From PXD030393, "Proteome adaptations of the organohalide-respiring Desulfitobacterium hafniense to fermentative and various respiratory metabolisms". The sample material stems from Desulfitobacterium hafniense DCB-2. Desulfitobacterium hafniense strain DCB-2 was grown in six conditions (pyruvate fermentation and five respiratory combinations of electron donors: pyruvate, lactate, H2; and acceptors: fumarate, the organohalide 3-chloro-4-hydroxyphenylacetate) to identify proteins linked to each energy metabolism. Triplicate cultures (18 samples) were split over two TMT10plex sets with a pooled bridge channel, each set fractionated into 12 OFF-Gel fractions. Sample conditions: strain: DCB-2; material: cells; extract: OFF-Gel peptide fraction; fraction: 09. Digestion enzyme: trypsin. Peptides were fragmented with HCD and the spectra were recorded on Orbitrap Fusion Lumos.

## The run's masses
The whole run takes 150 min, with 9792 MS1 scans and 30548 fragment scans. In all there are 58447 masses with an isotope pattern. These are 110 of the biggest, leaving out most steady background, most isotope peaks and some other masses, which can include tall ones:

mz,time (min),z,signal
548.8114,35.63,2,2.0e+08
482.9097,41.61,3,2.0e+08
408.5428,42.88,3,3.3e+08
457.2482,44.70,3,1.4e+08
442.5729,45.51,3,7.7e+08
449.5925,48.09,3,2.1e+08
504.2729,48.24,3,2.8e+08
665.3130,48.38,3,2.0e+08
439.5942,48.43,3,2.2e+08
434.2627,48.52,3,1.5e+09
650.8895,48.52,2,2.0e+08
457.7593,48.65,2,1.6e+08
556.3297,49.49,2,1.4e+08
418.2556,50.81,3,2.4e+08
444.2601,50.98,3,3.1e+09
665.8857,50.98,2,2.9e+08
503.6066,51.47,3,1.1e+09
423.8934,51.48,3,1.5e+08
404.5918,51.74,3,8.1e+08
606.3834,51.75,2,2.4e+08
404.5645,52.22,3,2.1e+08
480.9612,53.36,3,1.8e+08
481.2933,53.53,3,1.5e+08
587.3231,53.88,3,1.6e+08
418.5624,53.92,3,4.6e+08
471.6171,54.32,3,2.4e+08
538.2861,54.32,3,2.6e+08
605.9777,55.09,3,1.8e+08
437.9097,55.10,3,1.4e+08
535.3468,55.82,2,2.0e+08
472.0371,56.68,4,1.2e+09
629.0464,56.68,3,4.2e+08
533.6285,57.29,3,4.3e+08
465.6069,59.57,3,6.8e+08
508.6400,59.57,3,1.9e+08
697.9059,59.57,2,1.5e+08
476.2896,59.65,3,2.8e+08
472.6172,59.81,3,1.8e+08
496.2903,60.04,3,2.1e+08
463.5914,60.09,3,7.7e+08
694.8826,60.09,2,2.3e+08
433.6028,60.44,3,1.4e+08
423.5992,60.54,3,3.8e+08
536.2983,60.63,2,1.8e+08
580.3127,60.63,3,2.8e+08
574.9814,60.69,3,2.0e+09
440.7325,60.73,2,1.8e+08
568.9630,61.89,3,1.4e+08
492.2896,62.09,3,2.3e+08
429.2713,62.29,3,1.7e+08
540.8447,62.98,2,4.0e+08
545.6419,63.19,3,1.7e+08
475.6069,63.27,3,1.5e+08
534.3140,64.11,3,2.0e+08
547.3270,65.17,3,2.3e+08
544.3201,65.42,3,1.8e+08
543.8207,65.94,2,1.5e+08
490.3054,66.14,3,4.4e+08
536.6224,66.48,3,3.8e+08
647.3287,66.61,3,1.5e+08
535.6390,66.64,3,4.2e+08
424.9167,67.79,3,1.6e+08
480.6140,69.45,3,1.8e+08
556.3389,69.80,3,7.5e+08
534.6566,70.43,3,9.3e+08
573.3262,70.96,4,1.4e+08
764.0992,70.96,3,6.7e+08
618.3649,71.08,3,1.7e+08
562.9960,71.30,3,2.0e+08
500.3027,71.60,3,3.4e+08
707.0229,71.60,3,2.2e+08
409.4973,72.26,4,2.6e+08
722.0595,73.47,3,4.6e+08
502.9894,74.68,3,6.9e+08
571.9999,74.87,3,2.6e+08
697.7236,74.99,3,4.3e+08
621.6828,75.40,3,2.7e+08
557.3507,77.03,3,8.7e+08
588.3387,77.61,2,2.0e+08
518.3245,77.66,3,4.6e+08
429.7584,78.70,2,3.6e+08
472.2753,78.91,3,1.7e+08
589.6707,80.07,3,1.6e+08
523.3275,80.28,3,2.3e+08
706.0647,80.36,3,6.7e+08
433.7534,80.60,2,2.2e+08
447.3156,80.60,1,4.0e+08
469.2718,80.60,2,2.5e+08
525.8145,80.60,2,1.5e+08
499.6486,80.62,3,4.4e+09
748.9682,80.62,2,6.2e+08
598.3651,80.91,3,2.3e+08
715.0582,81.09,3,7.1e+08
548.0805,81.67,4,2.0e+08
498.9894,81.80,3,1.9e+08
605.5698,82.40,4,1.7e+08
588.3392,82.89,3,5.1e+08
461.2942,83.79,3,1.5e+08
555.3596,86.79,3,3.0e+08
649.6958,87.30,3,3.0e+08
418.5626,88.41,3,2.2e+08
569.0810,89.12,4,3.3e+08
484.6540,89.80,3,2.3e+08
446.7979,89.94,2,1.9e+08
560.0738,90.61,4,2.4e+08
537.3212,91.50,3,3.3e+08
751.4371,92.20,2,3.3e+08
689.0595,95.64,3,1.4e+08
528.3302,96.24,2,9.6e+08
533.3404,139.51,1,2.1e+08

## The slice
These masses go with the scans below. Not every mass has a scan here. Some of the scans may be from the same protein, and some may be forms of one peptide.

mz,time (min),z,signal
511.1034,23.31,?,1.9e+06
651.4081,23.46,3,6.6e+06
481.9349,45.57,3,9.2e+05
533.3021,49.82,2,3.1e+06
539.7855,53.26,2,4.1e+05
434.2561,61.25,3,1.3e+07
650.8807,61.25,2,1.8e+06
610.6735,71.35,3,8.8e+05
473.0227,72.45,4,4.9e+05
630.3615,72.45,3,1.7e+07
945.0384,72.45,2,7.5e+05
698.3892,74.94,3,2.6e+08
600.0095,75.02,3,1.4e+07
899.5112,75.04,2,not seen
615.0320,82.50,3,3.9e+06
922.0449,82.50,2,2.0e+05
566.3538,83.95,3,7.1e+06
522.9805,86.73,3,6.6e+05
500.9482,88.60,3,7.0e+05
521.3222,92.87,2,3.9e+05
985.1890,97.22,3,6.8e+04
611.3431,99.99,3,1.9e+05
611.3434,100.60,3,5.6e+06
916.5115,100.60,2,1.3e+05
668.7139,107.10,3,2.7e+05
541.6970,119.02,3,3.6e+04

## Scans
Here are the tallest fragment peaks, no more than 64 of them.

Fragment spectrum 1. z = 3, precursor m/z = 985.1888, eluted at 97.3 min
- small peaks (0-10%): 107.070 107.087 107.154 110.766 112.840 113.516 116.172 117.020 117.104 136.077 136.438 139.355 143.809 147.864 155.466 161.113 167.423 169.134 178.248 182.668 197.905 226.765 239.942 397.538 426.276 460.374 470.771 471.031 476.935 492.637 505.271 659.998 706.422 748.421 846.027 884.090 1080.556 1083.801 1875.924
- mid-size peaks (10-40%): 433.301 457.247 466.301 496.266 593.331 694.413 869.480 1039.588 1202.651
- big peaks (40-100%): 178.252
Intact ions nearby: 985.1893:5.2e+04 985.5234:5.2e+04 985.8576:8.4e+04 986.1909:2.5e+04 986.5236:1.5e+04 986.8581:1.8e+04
Candidate: [TMT6plex]-VHLDNNSAYNTPPVYGIYIC[Carbamidomethyl]GK[TMT6plex] - 0.99
Matched peaks: 433.301 [y2], 593.331 [y3], 706.422 [y4], 869.480 [y5], 1039.588 [y7], 1202.651 [y8], 748.421 [y11++], 466.301 [b2], 694.413 [b4], 505.271 [b7++], 496.266 [b7-H2O++], 457.247 [internal PPVY], 136.077 [immonium Y]

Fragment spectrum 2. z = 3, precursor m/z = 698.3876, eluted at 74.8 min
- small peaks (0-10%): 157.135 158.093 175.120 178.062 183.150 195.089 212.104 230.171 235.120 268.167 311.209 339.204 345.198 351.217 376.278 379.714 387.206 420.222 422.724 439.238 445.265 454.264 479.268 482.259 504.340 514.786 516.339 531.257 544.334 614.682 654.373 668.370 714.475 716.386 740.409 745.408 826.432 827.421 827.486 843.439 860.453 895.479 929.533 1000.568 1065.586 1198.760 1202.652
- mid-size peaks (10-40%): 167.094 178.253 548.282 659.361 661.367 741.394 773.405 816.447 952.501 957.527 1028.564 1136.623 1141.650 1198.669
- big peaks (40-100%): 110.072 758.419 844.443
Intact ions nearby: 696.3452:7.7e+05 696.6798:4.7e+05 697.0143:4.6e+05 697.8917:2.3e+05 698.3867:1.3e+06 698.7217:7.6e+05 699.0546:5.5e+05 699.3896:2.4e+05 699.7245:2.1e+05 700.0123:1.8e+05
Candidate: [TMT6plex]-TNVN[Deamidated]GGAIALGHPIGASGTR - 0.99
Matched peaks: 175.120 [y1], 420.222 [y4], 548.282 [y6], 661.367 [y7], 758.419 [y8], 379.714 [y8++], 895.479 [y9], 952.501 [y10], 1065.586 [y11], 1136.623 [y12], 445.265 [b2], 544.334 [b3], 659.361 [b4], 716.386 [b5], 773.405 [b6], 844.443 [b7], 957.527 [b8], 1028.564 [b9], 1141.650 [b10], 1198.669 [b11], 668.370 [b12++], 158.093 [y1-NH3], 531.257 [y6-NH3], 740.409 [y8-H2O], 741.394 [y8-NH3], 439.238 [y9-H2O++], 826.432 [b7-H2O], 827.421 [b7-NH3], 516.339 [a3], 745.408 [a6], 816.447 [a7], 929.533 [a8], 1000.568 [a9], 167.094 [internal GH-CO], 195.089 [internal GH], 235.120 [internal HP], 268.167 [internal PIG], 339.204 [internal PIGA], 110.072 [immonium H], 230.171 [intact tag]

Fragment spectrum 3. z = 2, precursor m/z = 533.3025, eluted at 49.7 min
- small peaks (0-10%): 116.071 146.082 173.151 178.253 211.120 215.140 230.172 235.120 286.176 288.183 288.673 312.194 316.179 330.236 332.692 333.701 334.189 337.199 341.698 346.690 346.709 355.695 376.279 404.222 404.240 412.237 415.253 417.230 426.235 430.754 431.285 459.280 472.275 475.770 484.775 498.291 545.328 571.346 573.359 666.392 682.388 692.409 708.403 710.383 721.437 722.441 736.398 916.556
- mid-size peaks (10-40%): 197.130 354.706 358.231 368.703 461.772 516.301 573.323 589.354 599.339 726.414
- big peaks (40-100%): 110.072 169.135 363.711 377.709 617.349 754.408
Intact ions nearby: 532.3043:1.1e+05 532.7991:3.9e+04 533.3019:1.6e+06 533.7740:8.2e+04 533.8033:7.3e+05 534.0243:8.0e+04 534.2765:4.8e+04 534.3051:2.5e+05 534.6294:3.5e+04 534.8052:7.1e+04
Candidate: [TMT6plex]-QTGTHPVP - 0.99
Matched peaks: 116.071 [y1], 215.140 [y2], 312.194 [y3], 358.231 [b1], 459.280 [b2], 516.301 [b3], 617.349 [b4], 754.408 [b5], 377.709 [b5++], 426.235 [b6++], 475.770 [b7++], 197.130 [y2-H2O], 498.291 [b3-H2O], 599.339 [b4-H2O], 736.398 [b5-H2O], 368.703 [b5-H2O++], 417.230 [b6-H2O++], 330.236 [a1], 431.285 [a2], 589.354 [a4], 726.414 [a5], 235.120 [internal HP], 334.189 [internal HPV], 110.072 [immonium H], 230.172 [intact tag]

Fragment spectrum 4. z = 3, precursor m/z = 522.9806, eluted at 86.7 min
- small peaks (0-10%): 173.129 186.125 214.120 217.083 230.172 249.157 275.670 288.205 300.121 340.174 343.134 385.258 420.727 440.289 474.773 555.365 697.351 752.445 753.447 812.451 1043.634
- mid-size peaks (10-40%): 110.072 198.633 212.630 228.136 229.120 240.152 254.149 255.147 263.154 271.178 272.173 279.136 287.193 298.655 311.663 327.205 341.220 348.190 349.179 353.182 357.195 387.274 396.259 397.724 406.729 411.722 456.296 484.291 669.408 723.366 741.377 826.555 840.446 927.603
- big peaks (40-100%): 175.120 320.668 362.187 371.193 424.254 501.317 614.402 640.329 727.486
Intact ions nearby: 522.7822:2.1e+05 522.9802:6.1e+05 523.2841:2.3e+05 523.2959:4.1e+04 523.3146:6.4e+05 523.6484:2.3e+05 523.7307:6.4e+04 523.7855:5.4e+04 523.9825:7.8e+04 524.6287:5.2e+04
Candidate: [TMT6plex]-GHTDTVILNVLR - 0.99
Matched peaks: 175.120 [y1], 288.205 [y2], 387.274 [y3], 501.317 [y4], 614.402 [y5], 727.486 [y6], 826.555 [y7], 927.603 [y8], 287.193 [b1], 424.254 [b2], 212.630 [b2++], 263.154 [b3++], 640.329 [b4], 320.668 [b4++], 741.377 [b5], 371.193 [b5++], 840.446 [b6], 420.727 [b6++], 271.178 [y2-NH3], 484.291 [y4-NH3], 254.149 [b3-H2O++], 311.663 [b4-H2O++], 723.366 [b5-H2O], 362.187 [b5-H2O++], 411.722 [b6-H2O++], 396.259 [a2], 812.451 [a6], 186.125 [internal NV-CO], 214.120 [internal NV], 217.083 [internal TD], 228.136 [internal LN], 327.205 [internal LNV], 341.220 [internal ILN], 440.289 [internal VILN], 110.072 [immonium H], 230.172 [intact tag]

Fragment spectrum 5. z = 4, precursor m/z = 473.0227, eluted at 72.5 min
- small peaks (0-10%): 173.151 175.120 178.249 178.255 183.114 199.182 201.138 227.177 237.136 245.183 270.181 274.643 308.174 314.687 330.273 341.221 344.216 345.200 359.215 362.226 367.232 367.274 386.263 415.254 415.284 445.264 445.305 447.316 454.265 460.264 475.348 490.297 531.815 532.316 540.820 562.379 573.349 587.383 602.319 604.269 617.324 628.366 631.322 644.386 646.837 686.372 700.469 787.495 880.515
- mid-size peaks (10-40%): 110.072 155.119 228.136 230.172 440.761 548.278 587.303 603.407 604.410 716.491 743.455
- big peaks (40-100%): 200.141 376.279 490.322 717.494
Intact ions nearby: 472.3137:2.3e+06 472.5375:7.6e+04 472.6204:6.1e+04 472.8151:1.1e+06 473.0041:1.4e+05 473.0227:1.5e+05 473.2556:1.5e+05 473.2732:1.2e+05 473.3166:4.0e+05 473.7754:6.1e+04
Candidate: [TMT6plex]-ETIAVHVTC[Carbamidomethyl]SSVK[TMT6plex] - 0.99
Matched peaks: 376.279 [y1], 475.348 [y2], 562.379 [y3], 359.215 [b1], 460.264 [b2], 573.349 [b3], 644.386 [b4], 743.455 [b5], 880.515 [b6], 440.761 [b6++], 490.297 [b7++], 540.820 [b8++], 531.815 [b8-H2O++], 308.174 [internal AVH], 110.072 [immonium H], 230.172 [intact tag], 532.316 [b8-H2O++ iso1]

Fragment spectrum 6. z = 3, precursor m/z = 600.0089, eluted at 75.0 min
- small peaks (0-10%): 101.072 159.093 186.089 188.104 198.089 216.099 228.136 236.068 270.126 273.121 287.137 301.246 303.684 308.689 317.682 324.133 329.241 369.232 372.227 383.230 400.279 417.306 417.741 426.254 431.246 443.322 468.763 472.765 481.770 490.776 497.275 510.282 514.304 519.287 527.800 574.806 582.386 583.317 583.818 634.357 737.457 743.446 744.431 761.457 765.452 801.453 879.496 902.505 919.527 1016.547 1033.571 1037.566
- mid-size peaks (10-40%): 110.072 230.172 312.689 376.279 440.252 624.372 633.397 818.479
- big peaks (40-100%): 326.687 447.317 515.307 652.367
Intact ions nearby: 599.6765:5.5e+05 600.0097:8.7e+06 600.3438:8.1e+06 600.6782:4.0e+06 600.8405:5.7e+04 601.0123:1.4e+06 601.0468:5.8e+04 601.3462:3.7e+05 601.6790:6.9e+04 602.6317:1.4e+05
Candidate: [TMT6plex]-VADHLNTGQWAK[TMT6plex] - 0.99
Matched peaks: 376.279 [y1], 447.317 [y2], 633.397 [y3], 761.457 [y4], 818.479 [y5], 919.527 [y6], 1033.571 [y7], 329.241 [b1], 400.279 [b2], 515.307 [b3], 652.367 [b4], 326.687 [b4++], 765.452 [b5], 383.230 [b5++], 879.496 [b6], 440.252 [b6++], 490.776 [b7++], 1037.566 [b8], 519.287 [b8++], 583.317 [b9++], 308.689 [y3-NH3++], 743.446 [y4-H2O], 744.431 [y4-NH3], 801.453 [y5-NH3], 902.505 [y6-NH3], 1016.547 [y7-NH3], 634.357 [b4-H2O], 317.682 [b4-H2O++], 431.246 [b6-H2O++], 481.770 [b7-H2O++], 510.282 [b8-H2O++], 574.806 [b9-NH3++], 301.246 [a1], 624.372 [a4], 737.457 [a5], 186.089 [internal GQ], 188.104 [internal NT-CO], 198.089 [internal NT-H2O], 216.099 [internal NT], 228.136 [internal LN], 273.121 [internal NTG], 287.137 [internal TGQ], 324.133 [internal ADH], 101.072 [immonium Q], 110.072 [immonium H], 159.093 [immonium W], 230.172 [intact tag], 583.818 [b9++ iso1]

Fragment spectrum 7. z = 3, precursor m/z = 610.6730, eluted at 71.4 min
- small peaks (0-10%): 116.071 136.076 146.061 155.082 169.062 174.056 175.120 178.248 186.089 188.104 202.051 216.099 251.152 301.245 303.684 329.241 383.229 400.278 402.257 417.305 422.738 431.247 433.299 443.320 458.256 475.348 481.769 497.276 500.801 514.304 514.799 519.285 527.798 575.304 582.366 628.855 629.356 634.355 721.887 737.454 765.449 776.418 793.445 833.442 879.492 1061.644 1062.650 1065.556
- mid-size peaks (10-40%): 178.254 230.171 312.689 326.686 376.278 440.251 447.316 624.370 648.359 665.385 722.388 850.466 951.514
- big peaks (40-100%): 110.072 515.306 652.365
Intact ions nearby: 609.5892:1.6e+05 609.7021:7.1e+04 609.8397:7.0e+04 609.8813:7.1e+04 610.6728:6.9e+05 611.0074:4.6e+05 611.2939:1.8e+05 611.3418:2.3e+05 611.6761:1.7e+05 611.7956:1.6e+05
Against scan 6, this peptide measures about 31.99 Da heavier. The peaks in common include that scan's b4++, b5, b5++, b6, b6++, b8++, y1 and y2. Shifted by that mass: scan 6's y3 to 665.385, y4 to 793.445, y5 to 850.466, y6 to 951.514, y7 to 1065.556.
Candidate: [TMT6plex]-VADHLNTGQW[Dioxidation]AK[TMT6plex] - 0.90
Matched peaks: 376.278 [y1], 447.316 [y2], 665.385 [y3], 793.445 [y4], 850.466 [y5], 951.514 [y6], 1065.556 [y7], 329.241 [b1], 400.278 [b2], 515.306 [b3], 652.365 [b4], 326.686 [b4++], 765.449 [b5], 383.229 [b5++], 879.492 [b6], 440.251 [b6++], 519.285 [b8++], 648.359 [y3-NH3], 776.418 [y4-NH3], 833.442 [y5-NH3], 634.355 [b4-H2O], 431.247 [b6-H2O++], 481.769 [b7-H2O++], 301.245 [a1], 624.370 [a4], 737.454 [a5], 186.089 [internal GQ], 188.104 [internal NT-CO], 216.099 [internal NT], 251.152 [internal HL], 110.072 [immonium H], 230.171 [intact tag]

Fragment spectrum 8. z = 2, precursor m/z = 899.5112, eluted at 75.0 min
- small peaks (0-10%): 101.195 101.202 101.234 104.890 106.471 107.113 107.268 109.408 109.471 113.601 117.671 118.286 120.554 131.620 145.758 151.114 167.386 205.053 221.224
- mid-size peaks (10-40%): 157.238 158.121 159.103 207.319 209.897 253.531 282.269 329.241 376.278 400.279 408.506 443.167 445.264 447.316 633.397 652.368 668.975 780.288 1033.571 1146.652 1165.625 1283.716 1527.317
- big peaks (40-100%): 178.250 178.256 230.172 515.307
Same neutral mass as scan 6, at another charge and at about the same time. Recurring here: that scan's b1, b2, b3, b4, y1, y2, y3 and y7.
Candidate: [TMT6plex]-VADHLNTGQWAK[TMT6plex] - 0.99
Matched peaks: 376.278 [y1], 447.316 [y2], 633.397 [y3], 1033.571 [y7], 1146.652 [y8], 1283.716 [y9], 329.241 [b1], 400.279 [b2], 515.307 [b3], 652.368 [b4], 1165.625 [b9], 230.172 [intact tag]

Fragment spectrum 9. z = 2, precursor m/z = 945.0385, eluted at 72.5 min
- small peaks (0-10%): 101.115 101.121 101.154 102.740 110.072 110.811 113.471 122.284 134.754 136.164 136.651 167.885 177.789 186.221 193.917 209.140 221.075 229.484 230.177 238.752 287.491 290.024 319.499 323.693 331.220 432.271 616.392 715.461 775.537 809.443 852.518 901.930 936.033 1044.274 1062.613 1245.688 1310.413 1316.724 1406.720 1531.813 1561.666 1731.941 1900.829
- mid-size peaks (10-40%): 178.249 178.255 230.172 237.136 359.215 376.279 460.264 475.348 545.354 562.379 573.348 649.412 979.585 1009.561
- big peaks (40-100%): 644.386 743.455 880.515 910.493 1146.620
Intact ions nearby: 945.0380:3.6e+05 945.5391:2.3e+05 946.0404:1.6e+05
The same neutral mass as scan 5, at another charge and at about the same time. The peaks in common include scan 5's b2, b3, b4, b5, b6, y1, y2 and y3.
Candidate: [TMT6plex]-ETIAVHVTC[Carbamidomethyl]SSVK[TMT6plex] - 0.99
Matched peaks: 376.279 [y1], 475.348 [y2], 562.379 [y3], 649.412 [y4], 809.443 [y5], 910.493 [y6], 1009.561 [y7], 1146.620 [y8], 1245.688 [y9], 1316.724 [y10], 359.215 [b1], 460.264 [b2], 573.348 [b3], 644.386 [b4], 743.455 [b5], 880.515 [b6], 979.585 [b7], 1062.613 [b8-H2O], 331.220 [a1], 432.271 [a2], 545.354 [a3], 616.392 [a4], 715.461 [a5], 852.518 [a6], 936.033 [parent-H2O++], 209.140 [internal VH-CO], 237.136 [internal VH], 110.072 [immonium H], 230.172 [intact tag]

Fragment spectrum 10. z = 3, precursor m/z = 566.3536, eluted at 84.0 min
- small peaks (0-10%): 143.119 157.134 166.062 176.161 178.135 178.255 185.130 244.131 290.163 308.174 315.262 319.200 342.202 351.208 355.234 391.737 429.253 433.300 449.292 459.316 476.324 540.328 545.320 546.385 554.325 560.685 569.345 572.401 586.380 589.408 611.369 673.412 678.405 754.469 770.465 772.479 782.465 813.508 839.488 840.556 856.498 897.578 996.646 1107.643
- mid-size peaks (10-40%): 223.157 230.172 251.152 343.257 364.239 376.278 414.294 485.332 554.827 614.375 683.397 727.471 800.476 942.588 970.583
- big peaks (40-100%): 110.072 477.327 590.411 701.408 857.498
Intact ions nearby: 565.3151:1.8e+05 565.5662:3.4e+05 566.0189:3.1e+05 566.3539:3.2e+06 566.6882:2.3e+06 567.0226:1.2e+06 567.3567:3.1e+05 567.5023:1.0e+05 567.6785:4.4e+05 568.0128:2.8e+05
Candidate: [TMT6plex]-IAAESVGIHITK[TMT6plex] - 0.99
Matched peaks: 376.278 [y1], 477.327 [y2], 590.411 [y3], 727.471 [y4], 364.239 [y4++], 840.556 [y5], 897.578 [y6], 449.292 [y6++], 996.646 [y7], 343.257 [b1], 414.294 [b2], 485.332 [b3], 614.375 [b4], 701.408 [b5], 800.476 [b6], 857.498 [b7], 970.583 [b8], 1107.643 [b9], 554.325 [b9++], 459.316 [y2-H2O], 572.401 [y3-H2O], 355.234 [y4-H2O++], 683.397 [b5-H2O], 782.465 [b6-H2O], 839.488 [b7-H2O], 545.320 [b9-H2O++], 315.262 [a1], 586.380 [a4], 673.412 [a5], 772.479 [a6], 942.588 [a8], 223.157 [internal IH-CO], 244.131 [internal SVG], 251.152 [internal IH], 308.174 [internal GIH], 110.072 [immonium H], 230.172 [intact tag], 554.827 [b9++ iso1]

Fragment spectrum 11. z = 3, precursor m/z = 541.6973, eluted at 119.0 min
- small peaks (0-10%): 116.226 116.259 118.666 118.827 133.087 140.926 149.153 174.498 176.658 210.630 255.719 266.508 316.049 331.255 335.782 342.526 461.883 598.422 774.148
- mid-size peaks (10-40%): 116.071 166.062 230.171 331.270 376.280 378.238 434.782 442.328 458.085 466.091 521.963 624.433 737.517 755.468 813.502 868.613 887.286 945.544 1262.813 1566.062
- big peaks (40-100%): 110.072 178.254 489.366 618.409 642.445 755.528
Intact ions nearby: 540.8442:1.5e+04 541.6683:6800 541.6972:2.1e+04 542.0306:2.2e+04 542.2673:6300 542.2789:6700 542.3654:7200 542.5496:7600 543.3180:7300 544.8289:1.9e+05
Candidate: [TMT6plex]-VLVTLLHELK[TMT6plex] - 0.99
Matched peaks: 376.280 [y1], 489.366 [y2], 618.409 [y3], 755.468 [y4], 378.238 [y4++], 434.782 [y5++], 442.328 [b2], 642.445 [b4], 755.528 [b5], 868.613 [b6], 624.433 [b4-H2O], 737.517 [b5-H2O], 110.072 [immonium H], 230.171 [intact tag]

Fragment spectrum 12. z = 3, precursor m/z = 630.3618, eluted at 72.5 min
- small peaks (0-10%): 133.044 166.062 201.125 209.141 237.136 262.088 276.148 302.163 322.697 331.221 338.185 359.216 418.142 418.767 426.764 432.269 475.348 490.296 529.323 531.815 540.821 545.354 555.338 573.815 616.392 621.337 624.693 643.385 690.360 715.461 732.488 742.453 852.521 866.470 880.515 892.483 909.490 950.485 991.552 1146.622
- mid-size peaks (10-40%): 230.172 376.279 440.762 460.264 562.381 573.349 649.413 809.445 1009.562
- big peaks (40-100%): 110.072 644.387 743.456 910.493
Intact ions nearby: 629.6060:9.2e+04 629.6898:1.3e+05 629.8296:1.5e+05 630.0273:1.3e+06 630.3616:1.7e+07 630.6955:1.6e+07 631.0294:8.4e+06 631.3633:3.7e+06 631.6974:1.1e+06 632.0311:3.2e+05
The same neutral mass as scan 9, at another charge and at about the same time. The peaks in common include scan 9's y1, y2, y3, y4, y5, y6, y7 and y8.
Candidate: [TMT6plex]-ETIAVHVTC[Carbamidomethyl]SSVK[TMT6plex] - 0.99
Matched peaks: 376.279 [y1], 475.348 [y2], 562.381 [y3], 649.413 [y4], 809.445 [y5], 910.493 [y6], 1009.562 [y7], 1146.622 [y8], 573.815 [y8++], 359.216 [b1], 460.264 [b2], 573.349 [b3], 644.387 [b4], 743.456 [b5], 880.515 [b6], 440.762 [b6++], 490.296 [b7++], 540.821 [b8++], 892.483 [y6-H2O], 991.552 [y7-H2O], 555.338 [b3-H2O], 531.815 [b8-H2O++], 331.221 [a1], 432.269 [a2], 545.354 [a3], 616.392 [a4], 715.461 [a5], 852.521 [a6], 624.693 [parent-NH3+++], 201.125 [internal VT], 209.141 [internal VH-CO], 237.136 [internal VH], 262.088 [internal TC[Carbamidomethyl]], 338.185 [internal HVT], 110.072 [immonium H], 133.044 [immonium C(cam)], 230.172 [intact tag]

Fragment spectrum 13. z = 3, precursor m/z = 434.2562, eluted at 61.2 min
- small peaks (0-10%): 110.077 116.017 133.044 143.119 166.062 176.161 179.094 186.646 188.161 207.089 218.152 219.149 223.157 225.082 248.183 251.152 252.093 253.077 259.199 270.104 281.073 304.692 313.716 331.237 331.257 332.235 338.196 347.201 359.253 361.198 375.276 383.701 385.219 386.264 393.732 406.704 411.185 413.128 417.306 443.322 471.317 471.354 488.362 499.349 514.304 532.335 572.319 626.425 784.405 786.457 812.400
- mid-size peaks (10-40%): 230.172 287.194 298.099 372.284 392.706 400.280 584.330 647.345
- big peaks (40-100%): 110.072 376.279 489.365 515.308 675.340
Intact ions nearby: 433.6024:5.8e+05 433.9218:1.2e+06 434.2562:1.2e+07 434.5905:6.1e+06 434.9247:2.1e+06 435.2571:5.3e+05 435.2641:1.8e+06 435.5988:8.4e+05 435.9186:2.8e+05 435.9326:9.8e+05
Candidate: [TMT6plex]-GIDC[Carbamidomethyl]HIK[TMT6plex] - 0.99
Matched peaks: 376.279 [y1], 489.365 [y2], 626.425 [y3], 313.716 [y3++], 786.457 [y4], 393.732 [y4++], 287.194 [b1], 400.280 [b2], 515.308 [b3], 675.340 [b4], 812.400 [b5], 406.704 [b5++], 359.253 [y1-NH3], 471.354 [y2-H2O], 385.219 [y4-NH3++], 259.199 [a1], 372.284 [a2], 647.345 [a4], 784.405 [a5], 223.157 [internal HI-CO], 251.152 [internal HI], 270.104 [internal C[Carbamidomethyl]H-CO], 298.099 [internal C[Carbamidomethyl]H], 411.185 [internal C[Carbamidomethyl]HI], 413.128 [internal DC[Carbamidomethyl]H], 110.072 [immonium H], 133.044 [immonium C(cam)], 230.172 [intact tag]

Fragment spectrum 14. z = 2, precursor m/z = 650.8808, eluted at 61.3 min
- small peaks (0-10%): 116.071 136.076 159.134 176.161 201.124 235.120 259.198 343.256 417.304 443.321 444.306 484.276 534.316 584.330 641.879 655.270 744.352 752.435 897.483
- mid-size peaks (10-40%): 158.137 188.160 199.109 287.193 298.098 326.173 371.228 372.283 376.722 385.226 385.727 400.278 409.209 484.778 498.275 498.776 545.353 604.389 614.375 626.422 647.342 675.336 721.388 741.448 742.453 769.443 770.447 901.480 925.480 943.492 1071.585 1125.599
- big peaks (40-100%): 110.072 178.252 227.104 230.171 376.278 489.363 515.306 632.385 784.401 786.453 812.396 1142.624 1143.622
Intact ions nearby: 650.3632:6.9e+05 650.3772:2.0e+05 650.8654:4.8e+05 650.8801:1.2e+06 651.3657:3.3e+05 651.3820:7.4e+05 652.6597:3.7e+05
Same neutral mass as scan 13, in a different charge state and at about the same time. The peaks in common include that scan's b2, b3, b4, b5, y1, y2, y3 and y4.
Candidate: [TMT6plex]-GIDC[Carbamidomethyl]HIK[TMT6plex] - 0.99
Matched peaks: 376.278 [y1], 489.363 [y2], 626.422 [y3], 786.453 [y4], 901.480 [y5], 287.193 [b1], 400.278 [b2], 515.306 [b3], 675.336 [b4], 812.396 [b5], 925.480 [b6], 498.776 [y6-H2O++], 259.198 [a1], 372.283 [a2], 647.342 [a4], 784.401 [a5], 897.483 [a6], 641.879 [parent-H2O++], 110.072 [immonium H], 230.171 [intact tag]

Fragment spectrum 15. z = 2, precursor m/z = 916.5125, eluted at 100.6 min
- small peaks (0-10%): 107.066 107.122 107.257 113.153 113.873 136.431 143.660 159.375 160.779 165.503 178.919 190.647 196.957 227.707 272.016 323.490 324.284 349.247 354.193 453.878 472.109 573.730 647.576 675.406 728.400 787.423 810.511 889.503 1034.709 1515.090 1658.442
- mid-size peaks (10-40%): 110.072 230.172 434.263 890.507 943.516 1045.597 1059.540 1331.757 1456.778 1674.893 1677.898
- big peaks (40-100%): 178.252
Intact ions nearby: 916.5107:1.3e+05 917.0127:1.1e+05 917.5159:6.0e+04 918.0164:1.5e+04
Candidate: [TMT6plex]-FGLGAVDGVHGFLGTR - 0.90
Matched peaks: 787.423 [y7], 943.516 [y9], 434.263 [b2], 675.406 [b5], 889.503 [b7], 1045.597 [b9], 349.247 [a1], 110.072 [immonium H], 230.172 [intact tag]

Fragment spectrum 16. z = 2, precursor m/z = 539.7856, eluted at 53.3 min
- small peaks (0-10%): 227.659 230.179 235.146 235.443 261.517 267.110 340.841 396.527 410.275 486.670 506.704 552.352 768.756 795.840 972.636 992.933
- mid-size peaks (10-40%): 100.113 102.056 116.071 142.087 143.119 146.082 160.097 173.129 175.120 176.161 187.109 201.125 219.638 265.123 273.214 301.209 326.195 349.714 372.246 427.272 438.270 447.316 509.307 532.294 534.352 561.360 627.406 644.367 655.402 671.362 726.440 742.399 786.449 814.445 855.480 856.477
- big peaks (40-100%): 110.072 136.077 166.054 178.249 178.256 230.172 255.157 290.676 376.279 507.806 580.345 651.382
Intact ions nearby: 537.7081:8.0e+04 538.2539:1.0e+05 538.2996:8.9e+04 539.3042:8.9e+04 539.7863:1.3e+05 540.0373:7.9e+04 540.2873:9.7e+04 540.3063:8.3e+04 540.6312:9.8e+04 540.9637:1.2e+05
Candidate: [TMT6plex]-AHAAAYVM[Oxidation] - 0.99
Matched peaks: 166.054 [y1], 265.123 [y2], 301.209 [b1], 438.270 [b2], 509.307 [b3], 580.345 [b4], 290.676 [b4++], 651.382 [b5], 326.195 [b5++], 814.445 [b6], 102.056 [y1-CH4SO], 201.125 [y2-CH4SO], 273.214 [a1], 410.275 [a2], 552.352 [a4], 786.449 [a6], 110.072 [immonium H], 136.077 [immonium Y], 230.172 [intact tag]

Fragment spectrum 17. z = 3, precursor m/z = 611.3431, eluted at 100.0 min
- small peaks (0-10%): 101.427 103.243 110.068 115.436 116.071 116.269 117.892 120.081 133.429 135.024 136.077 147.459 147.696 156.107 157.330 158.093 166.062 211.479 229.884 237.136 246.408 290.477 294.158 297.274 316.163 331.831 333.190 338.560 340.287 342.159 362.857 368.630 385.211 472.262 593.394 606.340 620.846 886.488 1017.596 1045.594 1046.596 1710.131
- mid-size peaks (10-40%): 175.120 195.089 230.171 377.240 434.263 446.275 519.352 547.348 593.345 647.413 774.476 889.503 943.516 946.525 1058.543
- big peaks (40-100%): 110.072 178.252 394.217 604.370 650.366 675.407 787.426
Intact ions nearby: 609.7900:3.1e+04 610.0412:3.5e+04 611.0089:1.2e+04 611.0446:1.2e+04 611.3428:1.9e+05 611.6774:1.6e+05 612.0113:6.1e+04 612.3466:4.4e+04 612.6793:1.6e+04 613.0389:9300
Same neutral mass as scan 15, at another charge. Recurring here: scan 15's b2, b5, b7, b9, y7 and y9.
Candidate: [TMT6plex]-FGLGAVDGVHGFLGTR - 0.99
Matched peaks: 175.120 [y1], 333.190 [y3], 446.275 [y4], 593.345 [y5], 650.366 [y6], 787.426 [y7], 394.217 [y7++], 886.488 [y8], 943.516 [y9], 472.262 [y9++], 1058.543 [y10], 377.240 [b1], 434.263 [b2], 547.348 [b3], 604.370 [b4], 675.407 [b5], 774.476 [b6], 889.503 [b7], 946.525 [b8], 1045.594 [b9], 158.093 [y1-NH3], 316.163 [y3-NH3], 385.211 [y7-H2O++], 519.352 [a3], 647.413 [a5], 1017.596 [a9], 195.089 [internal HG], 237.136 [internal VH], 294.158 [internal GVH], 342.159 [internal HGF], 110.072 [immonium H], 120.081 [immonium F], 230.171 [intact tag], 1046.596 [b9 iso1]

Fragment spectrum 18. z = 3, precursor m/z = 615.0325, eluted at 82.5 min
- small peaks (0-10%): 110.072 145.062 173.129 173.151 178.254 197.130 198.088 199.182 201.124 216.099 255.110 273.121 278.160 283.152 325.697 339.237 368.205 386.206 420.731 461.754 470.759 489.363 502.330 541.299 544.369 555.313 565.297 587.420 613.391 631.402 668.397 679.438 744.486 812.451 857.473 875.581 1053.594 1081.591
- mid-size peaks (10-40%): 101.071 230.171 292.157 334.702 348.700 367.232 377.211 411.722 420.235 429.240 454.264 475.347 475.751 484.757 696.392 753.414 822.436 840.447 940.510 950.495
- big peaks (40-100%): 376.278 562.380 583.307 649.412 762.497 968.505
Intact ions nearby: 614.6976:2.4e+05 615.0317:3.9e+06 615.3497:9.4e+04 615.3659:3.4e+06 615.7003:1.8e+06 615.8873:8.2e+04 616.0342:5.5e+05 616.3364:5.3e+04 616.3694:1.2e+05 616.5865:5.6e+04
Candidate: [TMT6plex]-HSEIGSQILSSVK[TMT6plex] - 0.99
Matched peaks: 376.278 [y1], 475.347 [y2], 562.380 [y3], 649.412 [y4], 762.497 [y5], 875.581 [y6], 502.330 [y7++], 367.232 [b1], 454.264 [b2], 583.307 [b3], 292.157 [b3++], 696.392 [b4], 348.700 [b4++], 753.414 [b5], 377.211 [b5++], 840.447 [b6], 420.731 [b6++], 968.505 [b7], 484.757 [b7++], 1081.591 [b8], 541.299 [b8++], 544.369 [y3-H2O], 631.402 [y4-H2O], 744.486 [y5-H2O], 565.297 [b3-H2O], 283.152 [b3-H2O++], 368.205 [b5-H2O++], 822.436 [b6-H2O], 411.722 [b6-H2O++], 950.495 [b7-H2O], 475.751 [b7-H2O++], 339.237 [a1], 555.313 [a3], 668.397 [a4], 812.451 [a6], 940.510 [a7], 1053.594 [a8], 145.062 [internal GS], 173.129 [internal LS-CO], 198.088 [internal SQ-H2O], 201.124 [internal LS], 216.099 [internal SQ], 255.110 [internal GSQ-H2O], 273.121 [internal GSQ], 386.206 [internal IGSQ], 101.071 [immonium Q], 110.072 [immonium H], 230.171 [intact tag]

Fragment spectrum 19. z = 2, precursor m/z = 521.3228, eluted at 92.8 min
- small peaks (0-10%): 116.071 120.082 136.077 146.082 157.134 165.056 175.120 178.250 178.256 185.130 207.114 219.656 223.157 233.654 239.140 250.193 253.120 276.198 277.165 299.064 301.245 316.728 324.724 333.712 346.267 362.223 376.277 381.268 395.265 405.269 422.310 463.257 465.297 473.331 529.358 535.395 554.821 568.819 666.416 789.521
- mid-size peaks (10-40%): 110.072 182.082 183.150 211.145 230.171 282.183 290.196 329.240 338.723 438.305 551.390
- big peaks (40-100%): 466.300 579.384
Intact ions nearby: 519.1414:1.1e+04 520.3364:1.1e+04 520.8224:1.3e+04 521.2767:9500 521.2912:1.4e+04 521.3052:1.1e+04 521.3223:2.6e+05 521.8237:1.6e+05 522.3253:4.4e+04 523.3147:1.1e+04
Candidate: [TMT6plex]-VHIPLAY - 0.98
Matched peaks: 182.082 [y1], 253.120 [y2], 463.257 [y4], 329.240 [b1], 466.300 [b2], 579.384 [b3], 338.723 [b4++], 789.521 [b5], 395.265 [b5++], 301.245 [a1], 438.305 [a2], 551.390 [a3], 157.134 [internal LA-CO], 183.150 [internal IP-CO], 185.130 [internal LA], 211.145 [internal IP], 282.183 [internal PLA], 110.072 [immonium H], 136.077 [immonium Y], 230.171 [intact tag]

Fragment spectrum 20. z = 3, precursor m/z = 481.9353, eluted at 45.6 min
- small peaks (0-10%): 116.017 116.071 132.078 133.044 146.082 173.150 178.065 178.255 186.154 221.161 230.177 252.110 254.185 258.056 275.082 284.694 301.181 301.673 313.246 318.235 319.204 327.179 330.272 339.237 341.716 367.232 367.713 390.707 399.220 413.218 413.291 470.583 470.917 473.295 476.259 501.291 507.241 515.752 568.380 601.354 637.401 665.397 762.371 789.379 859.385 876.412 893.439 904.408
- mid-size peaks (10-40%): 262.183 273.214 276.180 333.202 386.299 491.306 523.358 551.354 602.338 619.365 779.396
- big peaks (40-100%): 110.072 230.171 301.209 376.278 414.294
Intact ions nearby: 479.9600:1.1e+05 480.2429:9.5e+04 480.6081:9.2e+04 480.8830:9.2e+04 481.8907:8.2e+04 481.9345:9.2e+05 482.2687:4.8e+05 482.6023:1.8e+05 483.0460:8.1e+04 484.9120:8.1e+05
Candidate: [TMT6plex]-AIHNC[Carbamidomethyl]QDK[TMT6plex] - 0.99
Matched peaks: 376.278 [y1], 491.306 [y2], 619.365 [y3], 779.396 [y4], 893.439 [y5], 515.752 [y6++], 301.209 [b1], 414.294 [b2], 551.354 [b3], 276.180 [b3++], 665.397 [b4], 333.202 [b4++], 413.218 [b5++], 473.295 [y2-H2O], 601.354 [y3-H2O], 602.338 [y3-NH3], 301.181 [y3-H2O++], 301.673 [y3-NH3++], 762.371 [y4-NH3], 876.412 [y5-NH3], 507.241 [y6-NH3++], 273.214 [a1], 386.299 [a2], 523.358 [a3], 637.401 [a4], 476.259 [parent-NH3+++], 252.110 [internal HN], 275.082 [internal NC[Carbamidomethyl]], 110.072 [immonium H], 133.044 [immonium C(cam)], 230.171 [intact tag]

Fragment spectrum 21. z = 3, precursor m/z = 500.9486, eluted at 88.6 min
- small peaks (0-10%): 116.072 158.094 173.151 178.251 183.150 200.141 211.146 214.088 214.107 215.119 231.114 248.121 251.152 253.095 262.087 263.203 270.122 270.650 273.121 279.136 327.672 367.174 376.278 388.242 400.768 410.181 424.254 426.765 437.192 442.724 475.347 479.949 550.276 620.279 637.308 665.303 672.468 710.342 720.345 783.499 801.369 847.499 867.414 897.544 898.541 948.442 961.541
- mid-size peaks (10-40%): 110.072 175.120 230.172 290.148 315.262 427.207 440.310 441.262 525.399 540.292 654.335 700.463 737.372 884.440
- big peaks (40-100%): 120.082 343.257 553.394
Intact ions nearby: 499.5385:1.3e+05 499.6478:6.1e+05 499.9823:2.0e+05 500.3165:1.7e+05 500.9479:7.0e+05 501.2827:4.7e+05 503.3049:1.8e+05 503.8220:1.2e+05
Candidate: [TMT6plex]-IPIFM[Oxidation]NIHDR - 0.99
Matched peaks: 175.120 [y1], 290.148 [y2], 427.207 [y3], 214.107 [y3++], 540.292 [y4], 270.650 [y4++], 654.335 [y5], 327.672 [y5++], 801.369 [y6], 948.442 [y7], 343.257 [b1], 440.310 [b2], 553.394 [b3], 700.463 [b4], 847.499 [b5], 961.541 [b6], 158.094 [y1-NH3], 273.121 [y2-NH3], 410.181 [y3-NH3], 637.308 [y5-NH3], 737.372 [y6-CH4SO], 884.440 [y7-CH4SO], 783.499 [b5-CH4SO], 897.544 [b6-CH4SO], 315.262 [a1], 525.399 [a3], 672.468 [a4], 183.150 [internal PI-CO], 211.146 [internal PI], 251.152 [internal IH], 253.095 [internal HD], 262.087 [internal M[Oxidation]N], 110.072 [immonium H], 120.082 [immonium F], 230.172 [intact tag]

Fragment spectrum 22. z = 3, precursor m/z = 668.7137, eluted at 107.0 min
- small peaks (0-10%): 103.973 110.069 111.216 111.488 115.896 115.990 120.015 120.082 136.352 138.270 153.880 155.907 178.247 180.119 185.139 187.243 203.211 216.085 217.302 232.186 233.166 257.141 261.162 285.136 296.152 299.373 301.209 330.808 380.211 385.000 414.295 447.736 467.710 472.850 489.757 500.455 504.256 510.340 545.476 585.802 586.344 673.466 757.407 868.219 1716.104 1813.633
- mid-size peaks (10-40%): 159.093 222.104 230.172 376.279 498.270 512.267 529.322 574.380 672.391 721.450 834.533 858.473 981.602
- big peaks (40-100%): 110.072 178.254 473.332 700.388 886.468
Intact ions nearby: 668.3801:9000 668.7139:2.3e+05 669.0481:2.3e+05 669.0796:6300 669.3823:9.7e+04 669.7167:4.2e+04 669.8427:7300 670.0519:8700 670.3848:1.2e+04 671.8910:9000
Candidate: [TMT6plex]-ALDGNWHFIFTPK[TMT6plex] - 0.99
Matched peaks: 376.279 [y1], 473.332 [y2], 574.380 [y3], 721.450 [y4], 834.533 [y5], 981.602 [y6], 301.209 [b1], 414.295 [b2], 529.322 [b3], 586.344 [b4], 700.388 [b5], 886.468 [b6], 512.267 [b7++], 585.802 [b8++], 672.391 [a5], 858.473 [a6], 233.166 [internal FI-CO], 257.141 [internal HF-CO], 261.162 [internal FI], 285.136 [internal HF], 110.072 [immonium H], 120.082 [immonium F], 159.093 [immonium W], 230.172 [intact tag]

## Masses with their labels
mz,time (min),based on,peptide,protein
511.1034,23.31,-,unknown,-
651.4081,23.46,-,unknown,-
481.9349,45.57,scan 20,[TMT6plex]-AIHNC[Carbamidomethyl]QDK[TMT6plex],"Sigma54 specific transcriptional regulator, Fis family (B8FUV2)"
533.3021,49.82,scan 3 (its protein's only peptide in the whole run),[TMT6plex]-QTGTHPVP,TsaA-like domain-containing protein (B8FSQ9) (rests on one peptide)
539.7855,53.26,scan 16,[TMT6plex]-AHAAAYVM[Oxidation],polC
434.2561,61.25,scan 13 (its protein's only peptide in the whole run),[TMT6plex]-GIDC[Carbamidomethyl]HIK[TMT6plex],ABC transporter related (B8FYZ3) (rests on one peptide)
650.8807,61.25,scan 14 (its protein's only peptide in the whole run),[TMT6plex]-GIDC[Carbamidomethyl]HIK[TMT6plex],ABC transporter related (B8FYZ3) (rests on one peptide)
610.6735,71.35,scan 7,[TMT6plex]-VADHLNTGQW[Dioxidation]AK[TMT6plex],serC
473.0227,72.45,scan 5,[TMT6plex]-ETIAVHVTC[Carbamidomethyl]SSVK[TMT6plex],D-lactate dehydrogenase (cytochrome) (B8G1J4)
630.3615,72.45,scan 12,[TMT6plex]-ETIAVHVTC[Carbamidomethyl]SSVK[TMT6plex],D-lactate dehydrogenase (cytochrome) (B8G1J4)
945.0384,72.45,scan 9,[TMT6plex]-ETIAVHVTC[Carbamidomethyl]SSVK[TMT6plex],D-lactate dehydrogenase (cytochrome) (B8G1J4)
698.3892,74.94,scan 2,[TMT6plex]-TNVN[Deamidated]GGAIALGHPIGASGTR,Acetyl-CoA acetyltransferase (B8FXG1)
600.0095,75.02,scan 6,[TMT6plex]-VADHLNTGQWAK[TMT6plex],serC
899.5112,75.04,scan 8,[TMT6plex]-VADHLNTGQWAK[TMT6plex],serC
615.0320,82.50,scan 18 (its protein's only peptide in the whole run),[TMT6plex]-HSEIGSQILSSVK[TMT6plex],Metal dependent phosphohydrolase (B8FS09) (rests on one peptide)
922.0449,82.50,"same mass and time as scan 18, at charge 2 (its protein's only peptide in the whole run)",[TMT6plex]-HSEIGSQILSSVK[TMT6plex],Metal dependent phosphohydrolase (B8FS09) (rests on one peptide)
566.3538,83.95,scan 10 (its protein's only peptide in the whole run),[TMT6plex]-IAAESVGIHITK[TMT6plex],Inner-membrane translocator (B8G0I2) (rests on one peptide)
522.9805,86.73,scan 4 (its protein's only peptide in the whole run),[TMT6plex]-GHTDTVILNVLR,"Transcriptional regulator, PadR-like family (B8FZV5) (rests on one peptide)"
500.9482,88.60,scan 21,[TMT6plex]-IPIFM[Oxidation]NIHDR,"Sigma54 specific transcriptional regulator, Fis family (B8FUV2)"
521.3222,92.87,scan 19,[TMT6plex]-VHIPLAY,polC
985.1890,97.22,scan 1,[TMT6plex]-VHLDNNSAYNTPPVYGIYIC[Carbamidomethyl]GK[TMT6plex],serC
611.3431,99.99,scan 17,[TMT6plex]-FGLGAVDGVHGFLGTR,D-lactate dehydrogenase (cytochrome) (B8G1J4)
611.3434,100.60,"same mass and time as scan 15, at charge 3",[TMT6plex]-FGLGAVDGVHGFLGTR,D-lactate dehydrogenase (cytochrome) (B8G1J4)
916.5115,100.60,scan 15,[TMT6plex]-FGLGAVDGVHGFLGTR,D-lactate dehydrogenase (cytochrome) (B8G1J4)
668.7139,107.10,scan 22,[TMT6plex]-ALDGNWHFIFTPK[TMT6plex],D-lactate dehydrogenase (cytochrome) (B8G1J4)
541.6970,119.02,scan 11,[TMT6plex]-VLVTLLHELK[TMT6plex],Acetyl-CoA acetyltransferase (B8FXG1)

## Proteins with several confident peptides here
- Scans 1, 6, 7 and 8: 2 peptides of Phosphoserine aminotransferase (serC, B8FWT2). These scans cover residues 92-103 and 228-249 of its 362 residues.
- Scans 2 and 11: 2 peptides of Acetyl-CoA acetyltransferase (Dhaf_2857, B8FXG1). These scans cover residues 338-367 of its 392 residues.
- Scans 5, 9, 12, 15, 17 and 22: 3 peptides of D-lactate dehydrogenase (cytochrome) (Dhaf_3228, B8G1J4). These scans cover residues 463-475, 682-697 and 873-885 of its 978 residues.
- Scans 16 and 19: 2 peptides of DNA polymerase III PolC-type (polC, B8FYI4). These scans cover residues 1273-1280 and 1290-1296 of its 1447 residues.
- Scans 20 and 21: 2 peptides of Sigma54 specific transcriptional regulator, Fis family (Dhaf_0531, B8FUV2). These scans cover residues 120-129 and 424-431 of its 699 residues.